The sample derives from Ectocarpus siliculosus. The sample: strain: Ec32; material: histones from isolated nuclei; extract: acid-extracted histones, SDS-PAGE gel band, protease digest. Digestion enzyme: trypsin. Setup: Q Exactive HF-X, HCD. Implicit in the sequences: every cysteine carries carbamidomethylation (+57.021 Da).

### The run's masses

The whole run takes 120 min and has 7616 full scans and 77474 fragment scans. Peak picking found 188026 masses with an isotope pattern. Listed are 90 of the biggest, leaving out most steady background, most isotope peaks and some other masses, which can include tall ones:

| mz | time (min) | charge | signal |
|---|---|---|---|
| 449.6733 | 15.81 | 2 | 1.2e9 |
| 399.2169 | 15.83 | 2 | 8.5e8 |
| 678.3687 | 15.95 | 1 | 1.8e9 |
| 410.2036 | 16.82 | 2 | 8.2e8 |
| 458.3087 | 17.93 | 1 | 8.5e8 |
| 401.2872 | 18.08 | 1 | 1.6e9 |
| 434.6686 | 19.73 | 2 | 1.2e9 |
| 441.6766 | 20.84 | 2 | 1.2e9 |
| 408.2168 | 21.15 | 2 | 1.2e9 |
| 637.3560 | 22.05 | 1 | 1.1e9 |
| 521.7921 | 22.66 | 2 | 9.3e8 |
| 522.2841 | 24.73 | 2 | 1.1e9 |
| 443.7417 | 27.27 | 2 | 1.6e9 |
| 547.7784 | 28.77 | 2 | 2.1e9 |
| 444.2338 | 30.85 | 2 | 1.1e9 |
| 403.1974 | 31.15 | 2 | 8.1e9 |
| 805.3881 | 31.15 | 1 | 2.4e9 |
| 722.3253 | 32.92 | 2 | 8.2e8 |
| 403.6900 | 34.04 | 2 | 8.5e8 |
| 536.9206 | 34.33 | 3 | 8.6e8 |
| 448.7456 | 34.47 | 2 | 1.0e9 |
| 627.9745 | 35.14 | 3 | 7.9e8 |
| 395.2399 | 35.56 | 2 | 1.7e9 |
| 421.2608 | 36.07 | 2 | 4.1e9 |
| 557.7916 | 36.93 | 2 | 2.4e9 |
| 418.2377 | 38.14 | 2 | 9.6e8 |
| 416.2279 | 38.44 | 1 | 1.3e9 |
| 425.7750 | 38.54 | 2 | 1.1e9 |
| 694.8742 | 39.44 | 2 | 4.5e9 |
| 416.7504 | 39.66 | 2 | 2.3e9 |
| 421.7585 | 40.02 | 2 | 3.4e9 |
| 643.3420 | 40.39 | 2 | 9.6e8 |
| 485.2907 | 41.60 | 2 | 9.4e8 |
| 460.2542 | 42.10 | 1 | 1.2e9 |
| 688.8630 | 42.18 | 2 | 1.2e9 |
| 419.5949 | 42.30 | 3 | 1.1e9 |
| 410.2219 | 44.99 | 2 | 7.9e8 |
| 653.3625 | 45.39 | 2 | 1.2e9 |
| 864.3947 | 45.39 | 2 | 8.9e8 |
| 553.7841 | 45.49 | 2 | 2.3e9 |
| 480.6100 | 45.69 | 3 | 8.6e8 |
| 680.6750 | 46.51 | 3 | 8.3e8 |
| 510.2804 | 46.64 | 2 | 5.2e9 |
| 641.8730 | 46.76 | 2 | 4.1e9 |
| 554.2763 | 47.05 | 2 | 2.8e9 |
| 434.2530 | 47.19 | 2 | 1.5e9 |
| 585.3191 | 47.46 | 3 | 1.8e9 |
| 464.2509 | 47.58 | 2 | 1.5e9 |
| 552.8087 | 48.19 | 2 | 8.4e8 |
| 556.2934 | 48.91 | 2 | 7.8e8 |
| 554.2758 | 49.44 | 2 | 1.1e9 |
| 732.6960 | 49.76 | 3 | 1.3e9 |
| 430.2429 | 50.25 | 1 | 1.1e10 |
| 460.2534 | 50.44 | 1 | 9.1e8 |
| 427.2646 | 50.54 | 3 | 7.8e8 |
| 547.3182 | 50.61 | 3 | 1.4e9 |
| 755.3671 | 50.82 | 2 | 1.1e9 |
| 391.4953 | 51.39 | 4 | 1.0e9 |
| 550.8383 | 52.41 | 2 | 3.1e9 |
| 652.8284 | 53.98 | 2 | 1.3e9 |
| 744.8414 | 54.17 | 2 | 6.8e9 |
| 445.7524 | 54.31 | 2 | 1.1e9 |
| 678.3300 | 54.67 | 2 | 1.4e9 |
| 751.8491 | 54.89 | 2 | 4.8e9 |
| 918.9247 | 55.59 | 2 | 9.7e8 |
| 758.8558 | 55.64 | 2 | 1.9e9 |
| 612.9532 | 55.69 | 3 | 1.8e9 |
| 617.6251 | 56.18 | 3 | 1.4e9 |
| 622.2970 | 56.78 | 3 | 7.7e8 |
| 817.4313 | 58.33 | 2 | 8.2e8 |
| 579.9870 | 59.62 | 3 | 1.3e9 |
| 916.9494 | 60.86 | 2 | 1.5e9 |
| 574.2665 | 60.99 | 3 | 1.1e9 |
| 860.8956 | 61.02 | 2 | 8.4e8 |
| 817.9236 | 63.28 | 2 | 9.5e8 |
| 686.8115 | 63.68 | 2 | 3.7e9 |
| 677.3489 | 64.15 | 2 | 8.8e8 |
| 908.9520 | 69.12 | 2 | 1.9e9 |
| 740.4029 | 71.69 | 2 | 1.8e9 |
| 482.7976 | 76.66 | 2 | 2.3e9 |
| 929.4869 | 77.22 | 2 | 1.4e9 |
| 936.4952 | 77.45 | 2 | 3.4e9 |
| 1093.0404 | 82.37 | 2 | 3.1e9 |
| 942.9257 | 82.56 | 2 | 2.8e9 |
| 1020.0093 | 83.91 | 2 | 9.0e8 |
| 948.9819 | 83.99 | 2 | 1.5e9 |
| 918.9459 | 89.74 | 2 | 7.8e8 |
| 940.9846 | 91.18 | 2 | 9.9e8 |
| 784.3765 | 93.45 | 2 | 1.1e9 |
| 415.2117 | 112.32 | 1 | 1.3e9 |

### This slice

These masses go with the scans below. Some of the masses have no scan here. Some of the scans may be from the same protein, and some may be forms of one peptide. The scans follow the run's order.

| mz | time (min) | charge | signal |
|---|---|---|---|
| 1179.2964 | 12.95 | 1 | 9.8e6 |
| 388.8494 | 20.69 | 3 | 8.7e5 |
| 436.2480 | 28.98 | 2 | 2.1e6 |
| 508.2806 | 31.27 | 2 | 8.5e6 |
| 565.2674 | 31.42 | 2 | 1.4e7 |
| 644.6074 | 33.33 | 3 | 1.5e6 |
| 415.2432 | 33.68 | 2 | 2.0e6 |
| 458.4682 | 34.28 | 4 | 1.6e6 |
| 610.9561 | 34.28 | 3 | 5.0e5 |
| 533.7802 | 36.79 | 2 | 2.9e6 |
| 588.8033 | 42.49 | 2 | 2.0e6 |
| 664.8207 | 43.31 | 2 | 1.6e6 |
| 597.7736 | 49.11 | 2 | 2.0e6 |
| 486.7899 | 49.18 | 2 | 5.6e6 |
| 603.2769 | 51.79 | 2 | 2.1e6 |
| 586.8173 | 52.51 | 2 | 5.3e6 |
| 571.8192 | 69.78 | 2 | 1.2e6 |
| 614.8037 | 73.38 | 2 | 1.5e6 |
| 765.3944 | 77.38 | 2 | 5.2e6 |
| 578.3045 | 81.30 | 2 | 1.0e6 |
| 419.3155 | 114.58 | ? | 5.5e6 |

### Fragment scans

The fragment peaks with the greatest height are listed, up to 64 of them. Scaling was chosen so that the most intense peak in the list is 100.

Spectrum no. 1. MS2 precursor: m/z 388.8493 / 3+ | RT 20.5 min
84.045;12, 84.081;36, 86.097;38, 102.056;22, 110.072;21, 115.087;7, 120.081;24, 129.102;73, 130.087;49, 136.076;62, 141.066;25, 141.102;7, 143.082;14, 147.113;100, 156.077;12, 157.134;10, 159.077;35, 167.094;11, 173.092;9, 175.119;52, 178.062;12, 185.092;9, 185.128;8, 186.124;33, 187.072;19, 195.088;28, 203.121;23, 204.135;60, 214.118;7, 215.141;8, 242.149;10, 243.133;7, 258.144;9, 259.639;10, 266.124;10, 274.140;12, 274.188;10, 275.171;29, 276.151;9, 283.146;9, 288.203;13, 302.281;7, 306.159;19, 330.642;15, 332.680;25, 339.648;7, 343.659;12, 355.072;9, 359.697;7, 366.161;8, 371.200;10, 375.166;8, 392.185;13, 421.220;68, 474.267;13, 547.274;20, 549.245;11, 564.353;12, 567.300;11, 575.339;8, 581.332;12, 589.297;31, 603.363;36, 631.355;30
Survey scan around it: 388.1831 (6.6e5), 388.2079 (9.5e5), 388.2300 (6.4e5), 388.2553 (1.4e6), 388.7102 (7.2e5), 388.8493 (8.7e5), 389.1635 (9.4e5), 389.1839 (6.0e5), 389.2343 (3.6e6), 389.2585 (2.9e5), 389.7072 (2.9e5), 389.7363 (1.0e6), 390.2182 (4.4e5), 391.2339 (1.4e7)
Fragment matches:
imm(E-H2O): 84.045
imm(K-NH3): 84.081
imm(E): 102.056
y1-H2O: 129.102
y1-NH3: 130.087
y1: 147.113
y3^2+: 167.094
y2-H2O: 258.144
y5-H2O^2+: 266.124
y2: 276.151
y6-H2O^2+: 330.642
y6^2+: 339.648
y7-H2O^2+: 366.161
y7^2+: 375.166
y5: 549.245
Proposed peptides:
1. RQMAEESGEK, 0.75

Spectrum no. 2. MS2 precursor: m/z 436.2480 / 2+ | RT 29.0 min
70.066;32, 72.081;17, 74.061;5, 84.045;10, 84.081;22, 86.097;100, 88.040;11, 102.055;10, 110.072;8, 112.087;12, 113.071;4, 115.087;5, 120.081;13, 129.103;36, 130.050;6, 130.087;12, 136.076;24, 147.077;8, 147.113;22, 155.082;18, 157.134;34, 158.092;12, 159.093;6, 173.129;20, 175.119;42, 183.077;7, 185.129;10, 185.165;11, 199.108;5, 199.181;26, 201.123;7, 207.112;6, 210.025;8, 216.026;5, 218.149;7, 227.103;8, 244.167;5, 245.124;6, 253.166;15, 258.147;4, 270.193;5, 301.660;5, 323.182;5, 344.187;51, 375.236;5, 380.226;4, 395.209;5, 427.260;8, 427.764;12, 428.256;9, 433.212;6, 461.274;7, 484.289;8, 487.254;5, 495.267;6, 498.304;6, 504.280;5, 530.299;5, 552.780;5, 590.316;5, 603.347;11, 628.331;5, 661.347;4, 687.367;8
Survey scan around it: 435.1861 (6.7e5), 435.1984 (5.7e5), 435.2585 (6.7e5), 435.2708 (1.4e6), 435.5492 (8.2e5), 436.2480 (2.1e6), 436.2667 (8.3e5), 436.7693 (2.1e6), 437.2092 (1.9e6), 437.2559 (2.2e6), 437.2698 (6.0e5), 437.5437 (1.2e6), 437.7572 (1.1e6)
Fragment matches:
imm(P): 70.066
imm(V): 72.081
imm(E-H2O): 84.045
imm(K-NH3): 84.081
imm(L/I): 86.097
imm(E): 102.055
y1-H2O: 129.103
y1-NH3: 130.087
y1: 147.113
a2: 157.134
b2: 185.129
y6^2+: 344.187
y4: 461.274
y5: 590.316
y6: 687.367
Proposed peptides:
1. ALPEVQSK, 0.95

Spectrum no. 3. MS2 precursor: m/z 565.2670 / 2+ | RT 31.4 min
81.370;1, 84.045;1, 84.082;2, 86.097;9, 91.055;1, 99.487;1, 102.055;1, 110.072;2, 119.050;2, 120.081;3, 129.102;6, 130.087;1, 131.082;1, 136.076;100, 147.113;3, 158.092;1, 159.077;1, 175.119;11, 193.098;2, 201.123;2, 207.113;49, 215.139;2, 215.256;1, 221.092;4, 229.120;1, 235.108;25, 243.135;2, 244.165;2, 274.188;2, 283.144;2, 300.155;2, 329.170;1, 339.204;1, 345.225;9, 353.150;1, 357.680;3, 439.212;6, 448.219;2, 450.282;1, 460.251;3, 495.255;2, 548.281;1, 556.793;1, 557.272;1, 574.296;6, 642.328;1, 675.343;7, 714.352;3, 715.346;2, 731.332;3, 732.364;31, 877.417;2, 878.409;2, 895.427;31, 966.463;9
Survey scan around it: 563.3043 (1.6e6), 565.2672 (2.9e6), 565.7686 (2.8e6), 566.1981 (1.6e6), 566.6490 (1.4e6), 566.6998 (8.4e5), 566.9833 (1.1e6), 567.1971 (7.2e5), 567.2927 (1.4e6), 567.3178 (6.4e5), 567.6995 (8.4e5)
Fragment matches:
int GT-CO: 131.082
imm(Y): 136.076
y1-NH3: 158.092
int GT: 159.077
y1: 175.119
int YG-CO: 193.098
a2: 207.113
int YG: 221.092
b2: 235.108
y2: 274.188
y6-H2O^2+: 329.170
y3: 345.225
y7-H2O^2+: 357.680
y8-H2O^2+: 439.212
y8^2+: 448.219
y4: 460.251
y5-NH3: 557.272
y5: 574.296
y6: 675.343
y7-H2O: 714.352
y7: 732.364
y8-H2O: 877.417
y8-NH3: 878.409
y8: 895.427
y9: 966.463
Proposed peptides:
1. YAYGTNDAVR, 0.99

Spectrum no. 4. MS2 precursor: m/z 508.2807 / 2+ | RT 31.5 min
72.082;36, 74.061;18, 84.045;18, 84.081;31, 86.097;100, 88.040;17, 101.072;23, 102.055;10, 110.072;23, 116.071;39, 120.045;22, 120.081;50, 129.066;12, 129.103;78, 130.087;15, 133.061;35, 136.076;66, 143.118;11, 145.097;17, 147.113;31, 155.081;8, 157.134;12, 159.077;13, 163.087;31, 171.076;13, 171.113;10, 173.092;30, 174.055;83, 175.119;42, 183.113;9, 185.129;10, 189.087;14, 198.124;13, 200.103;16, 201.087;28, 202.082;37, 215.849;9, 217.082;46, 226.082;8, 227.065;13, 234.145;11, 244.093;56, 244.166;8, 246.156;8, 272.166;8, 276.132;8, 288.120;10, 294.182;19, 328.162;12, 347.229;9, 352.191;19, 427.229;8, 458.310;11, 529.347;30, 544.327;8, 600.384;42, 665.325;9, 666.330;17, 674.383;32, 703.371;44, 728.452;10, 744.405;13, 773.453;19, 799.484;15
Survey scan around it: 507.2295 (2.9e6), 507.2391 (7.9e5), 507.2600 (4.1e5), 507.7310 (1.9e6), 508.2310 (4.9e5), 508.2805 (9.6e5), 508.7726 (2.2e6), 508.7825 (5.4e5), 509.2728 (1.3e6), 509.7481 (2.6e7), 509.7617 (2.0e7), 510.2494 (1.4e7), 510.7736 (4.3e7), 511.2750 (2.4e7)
Fragment matches:
imm(V): 72.082
a1: 74.061
imm(Q-NH3): 84.045
imm(L/I): 86.097
imm(D): 88.040
imm(Q): 101.072
y1: 175.119
a2: 189.087
b2: 217.082
y2: 246.156
b3: 288.120
y4: 458.310
y5: 529.347
y6: 600.384
y8: 799.484
Proposed peptides:
1. TDAQAAVIAR, 0.99

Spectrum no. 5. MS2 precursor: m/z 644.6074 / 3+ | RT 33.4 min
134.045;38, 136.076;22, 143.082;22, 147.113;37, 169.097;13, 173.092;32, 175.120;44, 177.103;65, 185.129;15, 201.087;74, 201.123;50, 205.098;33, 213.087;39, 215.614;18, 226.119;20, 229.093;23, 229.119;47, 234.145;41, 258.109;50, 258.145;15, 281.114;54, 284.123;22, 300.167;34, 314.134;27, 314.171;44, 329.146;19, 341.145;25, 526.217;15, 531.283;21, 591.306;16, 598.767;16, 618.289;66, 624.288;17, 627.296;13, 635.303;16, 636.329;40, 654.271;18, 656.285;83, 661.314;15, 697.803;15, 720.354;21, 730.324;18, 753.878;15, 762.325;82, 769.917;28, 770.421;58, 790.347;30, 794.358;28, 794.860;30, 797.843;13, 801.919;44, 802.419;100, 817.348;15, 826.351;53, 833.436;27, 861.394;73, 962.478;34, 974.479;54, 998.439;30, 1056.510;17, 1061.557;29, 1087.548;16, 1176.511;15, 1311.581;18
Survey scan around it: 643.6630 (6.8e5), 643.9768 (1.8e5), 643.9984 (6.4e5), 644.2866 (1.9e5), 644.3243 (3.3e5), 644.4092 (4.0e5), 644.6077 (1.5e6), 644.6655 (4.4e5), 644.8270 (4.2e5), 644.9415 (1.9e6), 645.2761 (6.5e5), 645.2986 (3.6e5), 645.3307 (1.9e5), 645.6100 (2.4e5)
Fragment matches:
y1: 134.045
b2: 143.082
b3: 258.109
y2: 281.114
int PDA: 284.123
int PTD: 314.134
b4: 329.146
int PDAG: 341.145
int PTDPD: 526.217
b11^2+: 598.767
b12^2+: 656.285
b14^2+: 762.325
b15^2+: 797.843
b16-H2O^2+: 817.348
b16^2+: 826.351
b9: 998.439
Proposed peptides:
1. AADAM[+15.9949]KEHQPTDPDAGFD, 0.80
2. AADAMKEH[+15.9949]QPTDPDAGFD, 0.15
Localization is not certain.

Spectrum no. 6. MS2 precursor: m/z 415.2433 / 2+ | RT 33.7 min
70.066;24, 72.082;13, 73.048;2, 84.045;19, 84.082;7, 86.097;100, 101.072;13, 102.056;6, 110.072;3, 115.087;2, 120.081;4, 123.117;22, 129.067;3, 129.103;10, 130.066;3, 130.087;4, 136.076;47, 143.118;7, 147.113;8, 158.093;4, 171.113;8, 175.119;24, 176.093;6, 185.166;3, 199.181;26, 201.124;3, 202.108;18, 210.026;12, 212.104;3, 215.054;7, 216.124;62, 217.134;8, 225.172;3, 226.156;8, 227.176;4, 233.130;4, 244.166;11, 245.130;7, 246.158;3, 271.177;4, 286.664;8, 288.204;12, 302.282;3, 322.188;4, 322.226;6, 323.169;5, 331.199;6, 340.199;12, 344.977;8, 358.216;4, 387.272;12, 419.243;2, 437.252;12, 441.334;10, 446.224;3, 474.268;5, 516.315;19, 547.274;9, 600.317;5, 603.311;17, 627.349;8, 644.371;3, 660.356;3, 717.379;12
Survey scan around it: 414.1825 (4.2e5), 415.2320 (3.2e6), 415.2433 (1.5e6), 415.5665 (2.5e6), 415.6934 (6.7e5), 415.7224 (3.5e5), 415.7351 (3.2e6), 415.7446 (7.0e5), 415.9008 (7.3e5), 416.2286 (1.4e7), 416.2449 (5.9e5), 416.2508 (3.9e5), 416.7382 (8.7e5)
Fragment matches:
imm(V): 72.082
imm(E-H2O): 84.045
imm(L/I): 86.097
imm(E): 102.056
y1-NH3: 158.093
y1: 175.119
a2: 199.181
b2: 227.176
y2: 246.158
y4: 474.268
y5: 603.311
Proposed peptides:
1. LIEEVAR, 0.50
Likely also present: KPNPYQEVLR, charge 3, m/z 415.23; its peaks: b2 226.156, y2 288.204, b3 340.199, y3 387.272, b4 437.252, y4 516.315, b5 600.317, y5 644.371

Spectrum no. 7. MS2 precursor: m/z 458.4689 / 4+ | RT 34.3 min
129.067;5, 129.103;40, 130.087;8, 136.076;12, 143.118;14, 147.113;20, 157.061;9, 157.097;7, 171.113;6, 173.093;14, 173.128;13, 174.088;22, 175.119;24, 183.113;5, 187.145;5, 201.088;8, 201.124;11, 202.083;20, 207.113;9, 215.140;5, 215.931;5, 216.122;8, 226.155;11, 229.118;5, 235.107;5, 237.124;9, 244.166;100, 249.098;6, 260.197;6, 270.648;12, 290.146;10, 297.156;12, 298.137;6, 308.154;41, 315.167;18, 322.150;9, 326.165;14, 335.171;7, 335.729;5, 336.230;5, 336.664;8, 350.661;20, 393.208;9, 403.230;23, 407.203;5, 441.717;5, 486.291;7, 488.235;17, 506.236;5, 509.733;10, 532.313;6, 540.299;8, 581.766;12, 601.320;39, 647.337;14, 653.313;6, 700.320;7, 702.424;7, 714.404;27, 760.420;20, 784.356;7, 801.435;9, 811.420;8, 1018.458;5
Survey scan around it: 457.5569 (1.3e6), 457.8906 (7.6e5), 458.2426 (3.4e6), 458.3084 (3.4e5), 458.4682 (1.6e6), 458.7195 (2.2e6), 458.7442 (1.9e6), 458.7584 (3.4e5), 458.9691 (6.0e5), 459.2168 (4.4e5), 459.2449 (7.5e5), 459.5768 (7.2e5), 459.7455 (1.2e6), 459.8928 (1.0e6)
Fragment matches:
imm(Y): 136.076
y1: 175.119
y4^2+: 270.648
y2: 290.146
b5^2+: 322.150
y5-H2O^2+: 326.165
y5^2+: 335.171
b6^2+: 350.661
y3: 403.230
b7^2+: 407.203
b8-H2O^2+: 441.717
b4: 506.236
y8^2+: 509.733
b10^2+: 581.766
b6: 700.320
y6: 784.356
y8: 1018.458
Proposed peptides:
1. YREGHGISFDEHLDR, 0.99
Likely also present: NSLLEDPK, charge 2, m/z 458.24; its peaks: y1 147.113, b2 202.083, y2 244.166, b3 315.167, y4 488.235, y5 601.320, y6 714.404, y7 801.435

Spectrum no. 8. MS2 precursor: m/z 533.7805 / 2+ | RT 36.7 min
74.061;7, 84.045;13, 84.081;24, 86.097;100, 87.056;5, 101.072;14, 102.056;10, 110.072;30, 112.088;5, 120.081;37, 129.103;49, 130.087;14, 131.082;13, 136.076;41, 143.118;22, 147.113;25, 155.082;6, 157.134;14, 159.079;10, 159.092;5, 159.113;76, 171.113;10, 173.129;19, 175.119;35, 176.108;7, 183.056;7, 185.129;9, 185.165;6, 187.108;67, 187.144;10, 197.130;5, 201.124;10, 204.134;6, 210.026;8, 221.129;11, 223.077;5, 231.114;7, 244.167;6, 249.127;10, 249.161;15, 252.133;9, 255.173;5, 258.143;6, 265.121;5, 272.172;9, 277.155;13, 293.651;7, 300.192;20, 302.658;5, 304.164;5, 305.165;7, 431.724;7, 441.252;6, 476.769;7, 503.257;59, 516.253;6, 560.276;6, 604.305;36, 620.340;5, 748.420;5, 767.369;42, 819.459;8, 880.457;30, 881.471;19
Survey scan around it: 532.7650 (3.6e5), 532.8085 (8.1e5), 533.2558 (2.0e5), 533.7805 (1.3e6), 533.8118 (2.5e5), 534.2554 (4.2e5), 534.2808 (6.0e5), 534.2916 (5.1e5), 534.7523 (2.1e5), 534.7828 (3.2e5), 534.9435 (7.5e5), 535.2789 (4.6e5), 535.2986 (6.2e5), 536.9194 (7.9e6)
Fragment matches:
imm(T): 74.061
imm(L/I): 86.097
imm(R-NH3): 112.088
imm(Y): 136.076
int PG: 155.082
a2: 159.113
y1: 175.119
b2: 187.108
int LY-CO: 249.161
y5^2+: 252.133
int YT: 265.121
int LY: 277.155
y6-H2O^2+: 293.651
b3: 300.192
y6^2+: 302.658
y8-H2O^2+: 431.724
y5: 503.257
y6: 604.305
y7: 767.369
y8: 880.457
Proposed peptides:
1. SVLYTPGSSR, 0.99

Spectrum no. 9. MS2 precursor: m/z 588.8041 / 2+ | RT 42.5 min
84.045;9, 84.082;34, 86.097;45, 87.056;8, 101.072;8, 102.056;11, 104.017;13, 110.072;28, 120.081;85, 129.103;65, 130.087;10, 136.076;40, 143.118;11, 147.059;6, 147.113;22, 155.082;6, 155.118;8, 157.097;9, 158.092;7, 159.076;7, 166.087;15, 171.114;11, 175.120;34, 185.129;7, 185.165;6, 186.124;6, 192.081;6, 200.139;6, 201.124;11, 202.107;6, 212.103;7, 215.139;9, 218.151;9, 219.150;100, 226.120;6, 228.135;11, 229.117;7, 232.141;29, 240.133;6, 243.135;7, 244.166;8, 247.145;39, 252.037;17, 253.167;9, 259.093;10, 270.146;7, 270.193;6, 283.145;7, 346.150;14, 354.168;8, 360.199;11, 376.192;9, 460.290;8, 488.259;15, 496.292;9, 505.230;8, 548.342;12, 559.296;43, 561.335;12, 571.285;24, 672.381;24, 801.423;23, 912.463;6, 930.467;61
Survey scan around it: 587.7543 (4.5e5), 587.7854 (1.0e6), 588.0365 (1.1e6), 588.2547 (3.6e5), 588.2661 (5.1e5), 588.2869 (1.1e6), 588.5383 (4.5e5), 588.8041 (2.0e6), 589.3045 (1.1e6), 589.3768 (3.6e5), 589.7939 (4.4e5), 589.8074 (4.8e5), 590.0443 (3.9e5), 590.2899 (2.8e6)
Fragment matches:
imm(E-H2O): 84.045
imm(L/I): 86.097
imm(Q): 101.072
imm(E): 102.056
imm(F): 120.081
y1-NH3: 158.092
y1: 175.120
int LA: 185.129
int VE-CO: 201.124
int EL-CO: 215.139
a2: 219.150
int VE: 229.117
y2: 232.141
int EL: 243.135
b2: 247.145
int EE: 259.093
y3: 360.199
y4: 488.259
b4: 505.230
y5: 559.296
y6: 672.381
y7: 801.423
y8-H2O: 912.463
y8: 930.467
Proposed peptides:
1. FVEELAQQGR, 0.99

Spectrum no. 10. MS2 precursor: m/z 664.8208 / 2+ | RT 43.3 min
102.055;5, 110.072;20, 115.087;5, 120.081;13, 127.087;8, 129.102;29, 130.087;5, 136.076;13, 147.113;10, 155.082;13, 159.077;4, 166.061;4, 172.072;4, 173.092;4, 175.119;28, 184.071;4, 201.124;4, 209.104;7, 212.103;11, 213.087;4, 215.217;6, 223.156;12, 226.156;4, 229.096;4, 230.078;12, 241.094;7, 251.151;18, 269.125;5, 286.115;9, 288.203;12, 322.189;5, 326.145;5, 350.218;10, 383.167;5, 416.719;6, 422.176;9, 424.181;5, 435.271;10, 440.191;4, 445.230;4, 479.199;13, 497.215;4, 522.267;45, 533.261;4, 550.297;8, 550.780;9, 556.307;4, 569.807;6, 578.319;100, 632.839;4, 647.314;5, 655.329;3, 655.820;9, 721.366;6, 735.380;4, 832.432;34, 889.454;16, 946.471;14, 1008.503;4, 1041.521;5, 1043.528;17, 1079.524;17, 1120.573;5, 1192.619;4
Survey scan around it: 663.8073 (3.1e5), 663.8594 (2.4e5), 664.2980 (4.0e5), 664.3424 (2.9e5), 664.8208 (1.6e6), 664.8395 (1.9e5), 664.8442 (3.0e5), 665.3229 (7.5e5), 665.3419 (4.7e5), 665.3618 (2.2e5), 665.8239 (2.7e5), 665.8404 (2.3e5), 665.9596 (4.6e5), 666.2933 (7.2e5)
Fragment matches:
imm(F): 120.081
int GP-CO: 127.087
int GP: 155.082
b3: 172.072
y1: 175.119
int GGP: 212.103
b4: 229.096
int GGGP: 269.125
b5: 286.115
y2: 288.203
b6: 383.167
y7^2+: 416.719
b7-H2O: 422.176
y3: 435.271
b7: 440.191
y8^2+: 445.230
b8-H2O: 479.199
b8: 497.215
y10^2+: 522.267
y4: 550.297
y11^2+: 550.780
precursor-H2O^2+: 655.820
y6: 735.380
y7: 832.432
y8: 889.454
y9: 946.471
y10: 1043.528
Proposed peptides:
1. GGGGGPGGPGQDFIR, 0.99

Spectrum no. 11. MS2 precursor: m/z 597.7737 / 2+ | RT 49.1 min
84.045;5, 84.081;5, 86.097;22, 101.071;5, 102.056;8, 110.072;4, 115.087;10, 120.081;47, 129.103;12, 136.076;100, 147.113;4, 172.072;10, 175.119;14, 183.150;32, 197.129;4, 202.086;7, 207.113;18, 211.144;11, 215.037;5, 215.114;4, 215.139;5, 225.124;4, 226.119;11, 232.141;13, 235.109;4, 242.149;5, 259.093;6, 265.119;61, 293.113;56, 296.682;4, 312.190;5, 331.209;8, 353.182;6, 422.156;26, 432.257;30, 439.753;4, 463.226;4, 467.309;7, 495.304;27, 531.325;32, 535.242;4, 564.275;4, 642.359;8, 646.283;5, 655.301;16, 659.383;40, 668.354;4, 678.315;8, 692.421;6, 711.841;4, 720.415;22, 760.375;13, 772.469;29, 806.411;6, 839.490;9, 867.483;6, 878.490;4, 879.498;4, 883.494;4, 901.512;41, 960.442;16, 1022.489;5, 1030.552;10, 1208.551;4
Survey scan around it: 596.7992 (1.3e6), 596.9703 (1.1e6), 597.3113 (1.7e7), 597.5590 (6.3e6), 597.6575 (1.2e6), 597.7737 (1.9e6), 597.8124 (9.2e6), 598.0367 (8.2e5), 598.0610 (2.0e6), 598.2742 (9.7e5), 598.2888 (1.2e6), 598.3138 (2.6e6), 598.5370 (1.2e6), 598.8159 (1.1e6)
Fragment matches: no assignments
Proposed peptides: none found
Seems to contain ions of: YEELQVTVGR, charge 2, m/z 597.31; its peaks: y1 175.119, y2 232.141, b2 293.113, y3 331.209, b3 422.156, y4 432.257, y5 531.325, b4 535.242, y6 659.383, y7 772.469, y8 901.512, y9 1030.552

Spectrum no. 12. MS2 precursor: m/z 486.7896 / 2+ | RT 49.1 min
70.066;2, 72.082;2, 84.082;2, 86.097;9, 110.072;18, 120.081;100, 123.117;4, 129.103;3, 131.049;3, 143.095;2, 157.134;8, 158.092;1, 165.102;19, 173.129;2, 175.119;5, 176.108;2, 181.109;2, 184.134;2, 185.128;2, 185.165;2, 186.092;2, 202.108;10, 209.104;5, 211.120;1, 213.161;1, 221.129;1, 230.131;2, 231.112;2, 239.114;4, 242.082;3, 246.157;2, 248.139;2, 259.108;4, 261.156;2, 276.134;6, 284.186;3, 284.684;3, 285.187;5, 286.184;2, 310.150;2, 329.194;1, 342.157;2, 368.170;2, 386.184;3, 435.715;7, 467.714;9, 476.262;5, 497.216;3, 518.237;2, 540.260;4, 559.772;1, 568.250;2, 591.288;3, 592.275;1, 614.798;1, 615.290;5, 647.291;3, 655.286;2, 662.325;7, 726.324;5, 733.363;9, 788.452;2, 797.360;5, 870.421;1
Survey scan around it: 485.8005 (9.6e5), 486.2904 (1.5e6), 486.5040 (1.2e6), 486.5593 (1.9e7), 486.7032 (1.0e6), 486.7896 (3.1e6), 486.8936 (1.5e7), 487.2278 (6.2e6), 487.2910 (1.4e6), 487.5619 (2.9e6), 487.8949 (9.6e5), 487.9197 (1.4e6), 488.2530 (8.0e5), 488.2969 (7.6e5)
Fragment matches:
imm(V): 72.082
imm(K-NH3): 84.082
imm(L/I): 86.097
y1-H2O: 129.103
a2: 157.134
b2: 185.128
y2: 261.156
y7: 788.452
Proposed peptides:
1. AITVDLVNK, 0.85
Likely also present: FQFTHAADFM[+15.9949]AR, charge 3, m/z 486.56; its peaks: y1 175.119, y2 246.157, b2 276.134, y4 540.260, y5 655.286, y6 726.324, y7 797.360

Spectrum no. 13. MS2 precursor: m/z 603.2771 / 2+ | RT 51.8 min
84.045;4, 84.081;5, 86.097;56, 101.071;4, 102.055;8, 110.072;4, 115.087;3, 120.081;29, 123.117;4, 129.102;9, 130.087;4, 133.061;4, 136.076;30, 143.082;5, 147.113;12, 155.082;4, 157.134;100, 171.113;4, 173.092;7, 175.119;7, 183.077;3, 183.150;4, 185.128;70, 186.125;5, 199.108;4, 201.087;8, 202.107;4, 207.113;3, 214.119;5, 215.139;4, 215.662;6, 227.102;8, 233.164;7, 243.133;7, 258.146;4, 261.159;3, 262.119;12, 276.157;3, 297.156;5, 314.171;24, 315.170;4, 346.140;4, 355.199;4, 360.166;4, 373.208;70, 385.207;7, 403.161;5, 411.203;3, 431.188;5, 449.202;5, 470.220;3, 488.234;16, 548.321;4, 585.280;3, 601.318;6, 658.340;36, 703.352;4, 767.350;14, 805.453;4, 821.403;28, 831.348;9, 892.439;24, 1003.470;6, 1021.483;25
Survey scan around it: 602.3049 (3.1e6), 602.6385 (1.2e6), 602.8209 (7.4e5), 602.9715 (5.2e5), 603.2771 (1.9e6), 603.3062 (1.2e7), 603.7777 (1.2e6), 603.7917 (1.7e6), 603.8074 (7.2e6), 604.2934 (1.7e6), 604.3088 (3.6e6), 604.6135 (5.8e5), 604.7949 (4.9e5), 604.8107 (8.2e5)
Fragment matches: no assignments
Proposed peptides: no confident match
Seems to contain ions of: ALEAYGLDPEK, charge 2, m/z 603.31; its peaks: y1 147.113, b2 185.128, y2 276.157, b3 314.171, y3 373.208, b4 385.207, y4 488.234, y5 601.318, y6 658.340, y7 821.403, y8 892.439, y9 1021.483

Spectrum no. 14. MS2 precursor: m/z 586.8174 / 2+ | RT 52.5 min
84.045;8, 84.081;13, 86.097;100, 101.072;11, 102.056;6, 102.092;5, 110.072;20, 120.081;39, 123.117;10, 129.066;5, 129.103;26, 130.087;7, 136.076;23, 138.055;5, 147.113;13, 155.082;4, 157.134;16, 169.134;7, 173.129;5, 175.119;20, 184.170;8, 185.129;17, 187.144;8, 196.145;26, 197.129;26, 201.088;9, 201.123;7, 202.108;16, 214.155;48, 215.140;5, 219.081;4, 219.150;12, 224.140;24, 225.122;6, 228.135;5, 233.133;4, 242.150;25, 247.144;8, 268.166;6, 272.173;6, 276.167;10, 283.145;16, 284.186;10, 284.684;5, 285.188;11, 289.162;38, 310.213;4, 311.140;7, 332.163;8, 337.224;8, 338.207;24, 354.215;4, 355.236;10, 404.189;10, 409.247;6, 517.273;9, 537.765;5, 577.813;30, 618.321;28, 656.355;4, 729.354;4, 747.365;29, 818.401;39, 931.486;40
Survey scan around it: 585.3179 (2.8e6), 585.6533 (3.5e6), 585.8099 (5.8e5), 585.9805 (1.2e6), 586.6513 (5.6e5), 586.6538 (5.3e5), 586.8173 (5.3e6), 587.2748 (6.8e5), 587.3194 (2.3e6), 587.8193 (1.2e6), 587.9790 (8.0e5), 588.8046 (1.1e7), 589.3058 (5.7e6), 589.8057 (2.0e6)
Fragment matches:
imm(E-H2O): 84.045
imm(L/I): 86.097
a1: 101.072
imm(E): 102.056
int LA-CO: 157.134
y1: 175.119
int LA: 185.129
int TL-CO: 187.144
int TL-H2O: 197.129
int AE: 201.088
a2: 214.155
int TL: 215.140
b2-H2O: 224.140
b2-NH3: 225.122
b2: 242.150
y3: 289.162
b3-H2O: 337.224
b3-NH3: 338.207
b3: 355.236
y4: 404.189
b4-NH3: 409.247
y5: 517.273
precursor-H2O^2+: 577.813
y6: 618.321
y7-H2O: 729.354
y7: 747.365
y8: 818.401
y9: 931.486
Proposed peptides:
1. QLLAETLDGGR, 0.99

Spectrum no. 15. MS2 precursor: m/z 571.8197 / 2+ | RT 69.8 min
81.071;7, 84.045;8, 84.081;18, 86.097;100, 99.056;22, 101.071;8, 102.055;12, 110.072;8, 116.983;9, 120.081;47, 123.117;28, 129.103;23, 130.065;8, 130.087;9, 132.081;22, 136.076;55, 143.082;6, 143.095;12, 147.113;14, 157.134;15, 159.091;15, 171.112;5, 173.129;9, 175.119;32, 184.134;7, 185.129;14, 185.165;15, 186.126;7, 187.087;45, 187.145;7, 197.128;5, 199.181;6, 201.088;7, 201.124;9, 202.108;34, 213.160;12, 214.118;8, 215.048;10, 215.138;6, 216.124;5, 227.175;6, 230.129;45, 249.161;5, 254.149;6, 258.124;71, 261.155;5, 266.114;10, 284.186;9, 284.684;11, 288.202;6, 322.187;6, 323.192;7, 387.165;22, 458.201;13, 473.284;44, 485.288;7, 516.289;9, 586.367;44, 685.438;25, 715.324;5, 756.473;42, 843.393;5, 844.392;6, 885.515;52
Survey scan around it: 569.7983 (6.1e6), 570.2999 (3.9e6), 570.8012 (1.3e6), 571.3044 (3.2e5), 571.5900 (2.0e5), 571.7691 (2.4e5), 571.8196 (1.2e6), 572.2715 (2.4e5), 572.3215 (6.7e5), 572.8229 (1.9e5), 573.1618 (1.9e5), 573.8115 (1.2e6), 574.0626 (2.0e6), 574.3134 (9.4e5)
Fragment matches:
imm(E-H2O): 84.045
imm(L/I): 86.097
imm(Q): 101.071
imm(E): 102.055
imm(W): 159.091
int AV: 171.112
y1: 175.119
int VL-CO: 185.165
int EA: 201.088
int VL: 213.160
a2: 230.129
b2: 258.124
y2: 288.202
b3: 387.165
b4: 458.201
y4: 473.284
y5: 586.367
y6: 685.438
y7: 756.473
y8: 885.515
Proposed peptides:
1. AWEAVLGQLR, 0.99

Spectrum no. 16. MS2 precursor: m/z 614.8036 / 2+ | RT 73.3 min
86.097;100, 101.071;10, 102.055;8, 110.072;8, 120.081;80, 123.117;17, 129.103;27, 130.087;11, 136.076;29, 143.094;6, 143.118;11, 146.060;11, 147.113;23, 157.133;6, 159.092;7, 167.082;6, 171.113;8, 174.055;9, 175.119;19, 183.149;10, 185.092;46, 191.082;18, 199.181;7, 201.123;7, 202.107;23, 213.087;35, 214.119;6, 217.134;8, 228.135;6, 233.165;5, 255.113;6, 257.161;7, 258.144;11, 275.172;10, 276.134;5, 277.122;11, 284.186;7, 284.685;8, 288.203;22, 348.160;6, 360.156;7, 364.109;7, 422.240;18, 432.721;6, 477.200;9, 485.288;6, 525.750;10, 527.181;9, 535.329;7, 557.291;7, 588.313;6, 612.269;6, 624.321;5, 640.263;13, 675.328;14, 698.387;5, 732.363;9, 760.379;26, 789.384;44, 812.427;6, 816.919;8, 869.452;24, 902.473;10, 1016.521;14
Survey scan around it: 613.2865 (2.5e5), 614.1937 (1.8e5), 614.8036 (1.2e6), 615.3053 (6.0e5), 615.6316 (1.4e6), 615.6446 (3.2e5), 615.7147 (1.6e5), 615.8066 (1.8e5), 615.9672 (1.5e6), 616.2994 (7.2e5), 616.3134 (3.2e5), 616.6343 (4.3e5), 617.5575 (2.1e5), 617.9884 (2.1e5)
Fragment matches:
imm(L/I): 86.097
imm(Q): 101.071
imm(F): 120.081
y1-H2O: 129.103
y1-NH3: 130.087
imm(Y): 136.076
y1: 147.113
a2: 185.092
b2: 213.087
y2-H2O: 257.161
y2-NH3: 258.144
y2: 275.172
int FQ: 276.134
b3: 360.156
y3: 422.240
y4: 535.329
y9^2+: 557.291
y5: 698.387
y6: 812.427
y7: 869.452
y8: 1016.521
Proposed peptides:
1. DPFGNYLFQK, 0.99

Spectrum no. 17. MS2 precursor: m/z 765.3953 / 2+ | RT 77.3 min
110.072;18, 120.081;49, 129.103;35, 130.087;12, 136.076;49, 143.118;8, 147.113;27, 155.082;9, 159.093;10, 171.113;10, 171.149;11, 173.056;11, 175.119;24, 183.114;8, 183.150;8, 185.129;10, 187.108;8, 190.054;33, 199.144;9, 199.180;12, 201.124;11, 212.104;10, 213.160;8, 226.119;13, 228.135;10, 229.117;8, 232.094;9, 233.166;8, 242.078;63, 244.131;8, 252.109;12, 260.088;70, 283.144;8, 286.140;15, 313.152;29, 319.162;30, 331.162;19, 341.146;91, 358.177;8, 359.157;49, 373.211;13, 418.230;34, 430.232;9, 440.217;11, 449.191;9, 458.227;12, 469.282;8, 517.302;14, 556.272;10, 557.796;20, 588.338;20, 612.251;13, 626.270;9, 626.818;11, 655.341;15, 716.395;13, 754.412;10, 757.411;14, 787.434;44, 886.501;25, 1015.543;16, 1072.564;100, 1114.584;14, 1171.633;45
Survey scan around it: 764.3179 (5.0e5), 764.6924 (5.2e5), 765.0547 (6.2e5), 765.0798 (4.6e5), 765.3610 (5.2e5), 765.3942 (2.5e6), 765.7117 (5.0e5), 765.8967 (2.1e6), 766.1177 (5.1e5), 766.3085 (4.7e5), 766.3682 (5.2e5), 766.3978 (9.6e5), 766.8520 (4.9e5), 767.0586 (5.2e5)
Fragment matches:
y1-H2O: 129.103
y1-NH3: 130.087
int VA-CO: 143.118
y1: 147.113
int VA: 171.113
int VV-CO: 171.149
b2: 173.056
int SV: 187.108
int VV: 199.144
int EV-CO: 201.124
int EV: 229.117
a3: 232.094
b3-H2O: 242.078
y2-H2O: 244.131
b3: 260.088
int VGE: 286.140
y3: 319.162
a4: 331.162
b4-H2O: 341.146
b4: 359.157
y4: 418.230
a5: 430.232
b5-H2O: 440.217
b5: 458.227
y5: 517.302
y6: 588.338
y7: 716.395
y8: 787.434
y9: 886.501
y10: 1015.543
y11: 1072.564
y12: 1171.633
Proposed peptides:
1. DGSVVGEVAQAVVGDK, 0.99

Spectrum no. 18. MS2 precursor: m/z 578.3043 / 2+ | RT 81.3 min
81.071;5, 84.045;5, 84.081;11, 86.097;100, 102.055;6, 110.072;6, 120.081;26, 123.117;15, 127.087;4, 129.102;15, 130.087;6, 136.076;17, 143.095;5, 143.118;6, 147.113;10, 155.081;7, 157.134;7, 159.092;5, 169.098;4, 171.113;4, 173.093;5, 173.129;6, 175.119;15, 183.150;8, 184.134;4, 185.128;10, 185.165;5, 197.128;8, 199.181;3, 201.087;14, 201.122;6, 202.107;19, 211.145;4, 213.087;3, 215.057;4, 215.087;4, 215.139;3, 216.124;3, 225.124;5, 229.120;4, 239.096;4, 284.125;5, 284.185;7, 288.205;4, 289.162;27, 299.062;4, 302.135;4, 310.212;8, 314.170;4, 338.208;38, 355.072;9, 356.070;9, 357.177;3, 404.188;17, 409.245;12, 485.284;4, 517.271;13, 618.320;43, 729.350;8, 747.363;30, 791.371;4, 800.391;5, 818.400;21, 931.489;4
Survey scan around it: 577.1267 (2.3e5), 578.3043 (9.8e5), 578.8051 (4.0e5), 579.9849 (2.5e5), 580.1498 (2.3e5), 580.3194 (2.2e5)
Compared with scan 14, the neutral mass is about 17.03 Da lighter. Recurring here: scan 14's y1, y3, y4, y5, y6, y7, y8 and y9. Moved by the same mass: that scan's b2 to 225.124, b3 to 338.208.
Fragment matches:
a1: 84.045
imm(L/I): 86.097
imm(E): 102.055
int LA-CO: 157.134
int AE-CO: 173.093
y1: 175.119
int LA: 185.128
a2: 197.128
int AE: 201.087
int LD-CO: 201.122
int TL: 215.139
b2: 225.124
int LD: 229.120
int AET-H2O: 284.125
y3: 289.162
int AET: 302.135
a3: 310.212
int LAE: 314.170
b3: 338.208
y4: 404.188
b4: 409.245
y5: 517.271
y6: 618.320
y7-H2O: 729.350
y7: 747.363
y8-H2O: 800.391
y8: 818.400
y9: 931.489
Proposed peptides:
1. [-17.0265]-QLLAETLDGGR, 0.99

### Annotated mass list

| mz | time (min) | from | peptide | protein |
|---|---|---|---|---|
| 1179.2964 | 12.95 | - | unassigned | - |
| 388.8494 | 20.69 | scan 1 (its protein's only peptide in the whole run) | RQMAEESGEK (uncertain) | EF-hand domain-containing protein (D8LMR6), if the peptide is right (rests on one peptide) |
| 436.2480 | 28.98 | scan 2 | ALPEVQSK | PUM-HD domain-containing protein (D7FSX6) |
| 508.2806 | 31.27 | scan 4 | TDAQAAVIAR | PUM-HD domain-containing protein (D7FSX6) |
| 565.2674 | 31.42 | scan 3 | YAYGTNDAVR | Uncharacterized protein (D8LGR3) |
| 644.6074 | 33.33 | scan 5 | AADAM[+15.9949]KEHQPTDPDAGFD (site uncertain) | Uncharacterized protein (D8LGR3) |
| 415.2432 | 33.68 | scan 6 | LIEEVAR (uncertain) | PUM-HD domain-containing protein (D7FSX6), if the peptide is right |
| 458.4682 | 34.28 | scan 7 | YREGHGISFDEHLDR | Cyclic nucleotide-binding protein (D8LD37) |
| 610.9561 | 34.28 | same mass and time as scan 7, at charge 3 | YREGHGISFDEHLDR | Cyclic nucleotide-binding protein (D8LD37) |
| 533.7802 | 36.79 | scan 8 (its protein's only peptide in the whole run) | SVLYTPGSSR | HpcH/HpaI aldolase/citrate lyase domain-containing protein (D7G072) (rests on one peptide) |
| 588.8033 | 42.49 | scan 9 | FVEELAQQGR | PUM-HD domain-containing protein (D7FSX6) |
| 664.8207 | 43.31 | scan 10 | GGGGGPGGPGQDFIR | PUM-HD domain-containing protein (D7FSX6) |
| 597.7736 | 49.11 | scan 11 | unassigned | - |
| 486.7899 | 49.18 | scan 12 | AITVDLVNK | Cyclic nucleotide-binding protein (D8LD37) |
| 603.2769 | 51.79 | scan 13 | unassigned | - |
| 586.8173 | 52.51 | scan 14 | QLLAETLDGGR | Cyclic nucleotide-binding protein (D8LD37) |
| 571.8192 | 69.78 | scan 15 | AWEAVLGQLR | Cyclic nucleotide-binding protein (D8LD37) |
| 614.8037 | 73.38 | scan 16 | DPFGNYLFQK | PUM-HD domain-containing protein (D7FSX6) |
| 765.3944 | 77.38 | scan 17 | DGSVVGEVAQAVVGDK | Cyclic nucleotide-binding protein (D8LD37) |
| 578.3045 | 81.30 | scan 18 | [-17.0265]-QLLAETLDGGR | Cyclic nucleotide-binding protein (D8LD37) |
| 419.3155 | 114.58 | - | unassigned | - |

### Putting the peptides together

- Scans 2, 4, 9, 10 and 16: 5 peptides of PUM-HD domain-containing protein (Esi_0241_0027, D7FSX6). These scans cover residues 329-343, 444-453, 496-505 and 639-656 of its 729 residues. Scan 6 may belong here too.
- Scans 3 and 5: 2 peptides of Uncharacterized protein (Esi_0176_0030, D8LGR3). These scans cover residues 110-119 and 125-142 of its 151 residues.
- Scans 7, 12, 14, 15, 17 and 18: 5 peptides of Cyclic nucleotide-binding protein (Esi_0113_0038, D8LD37). These scans cover residues 313-322, 324-339, 389-397, 410-420 and 432-446 of its 529 residues.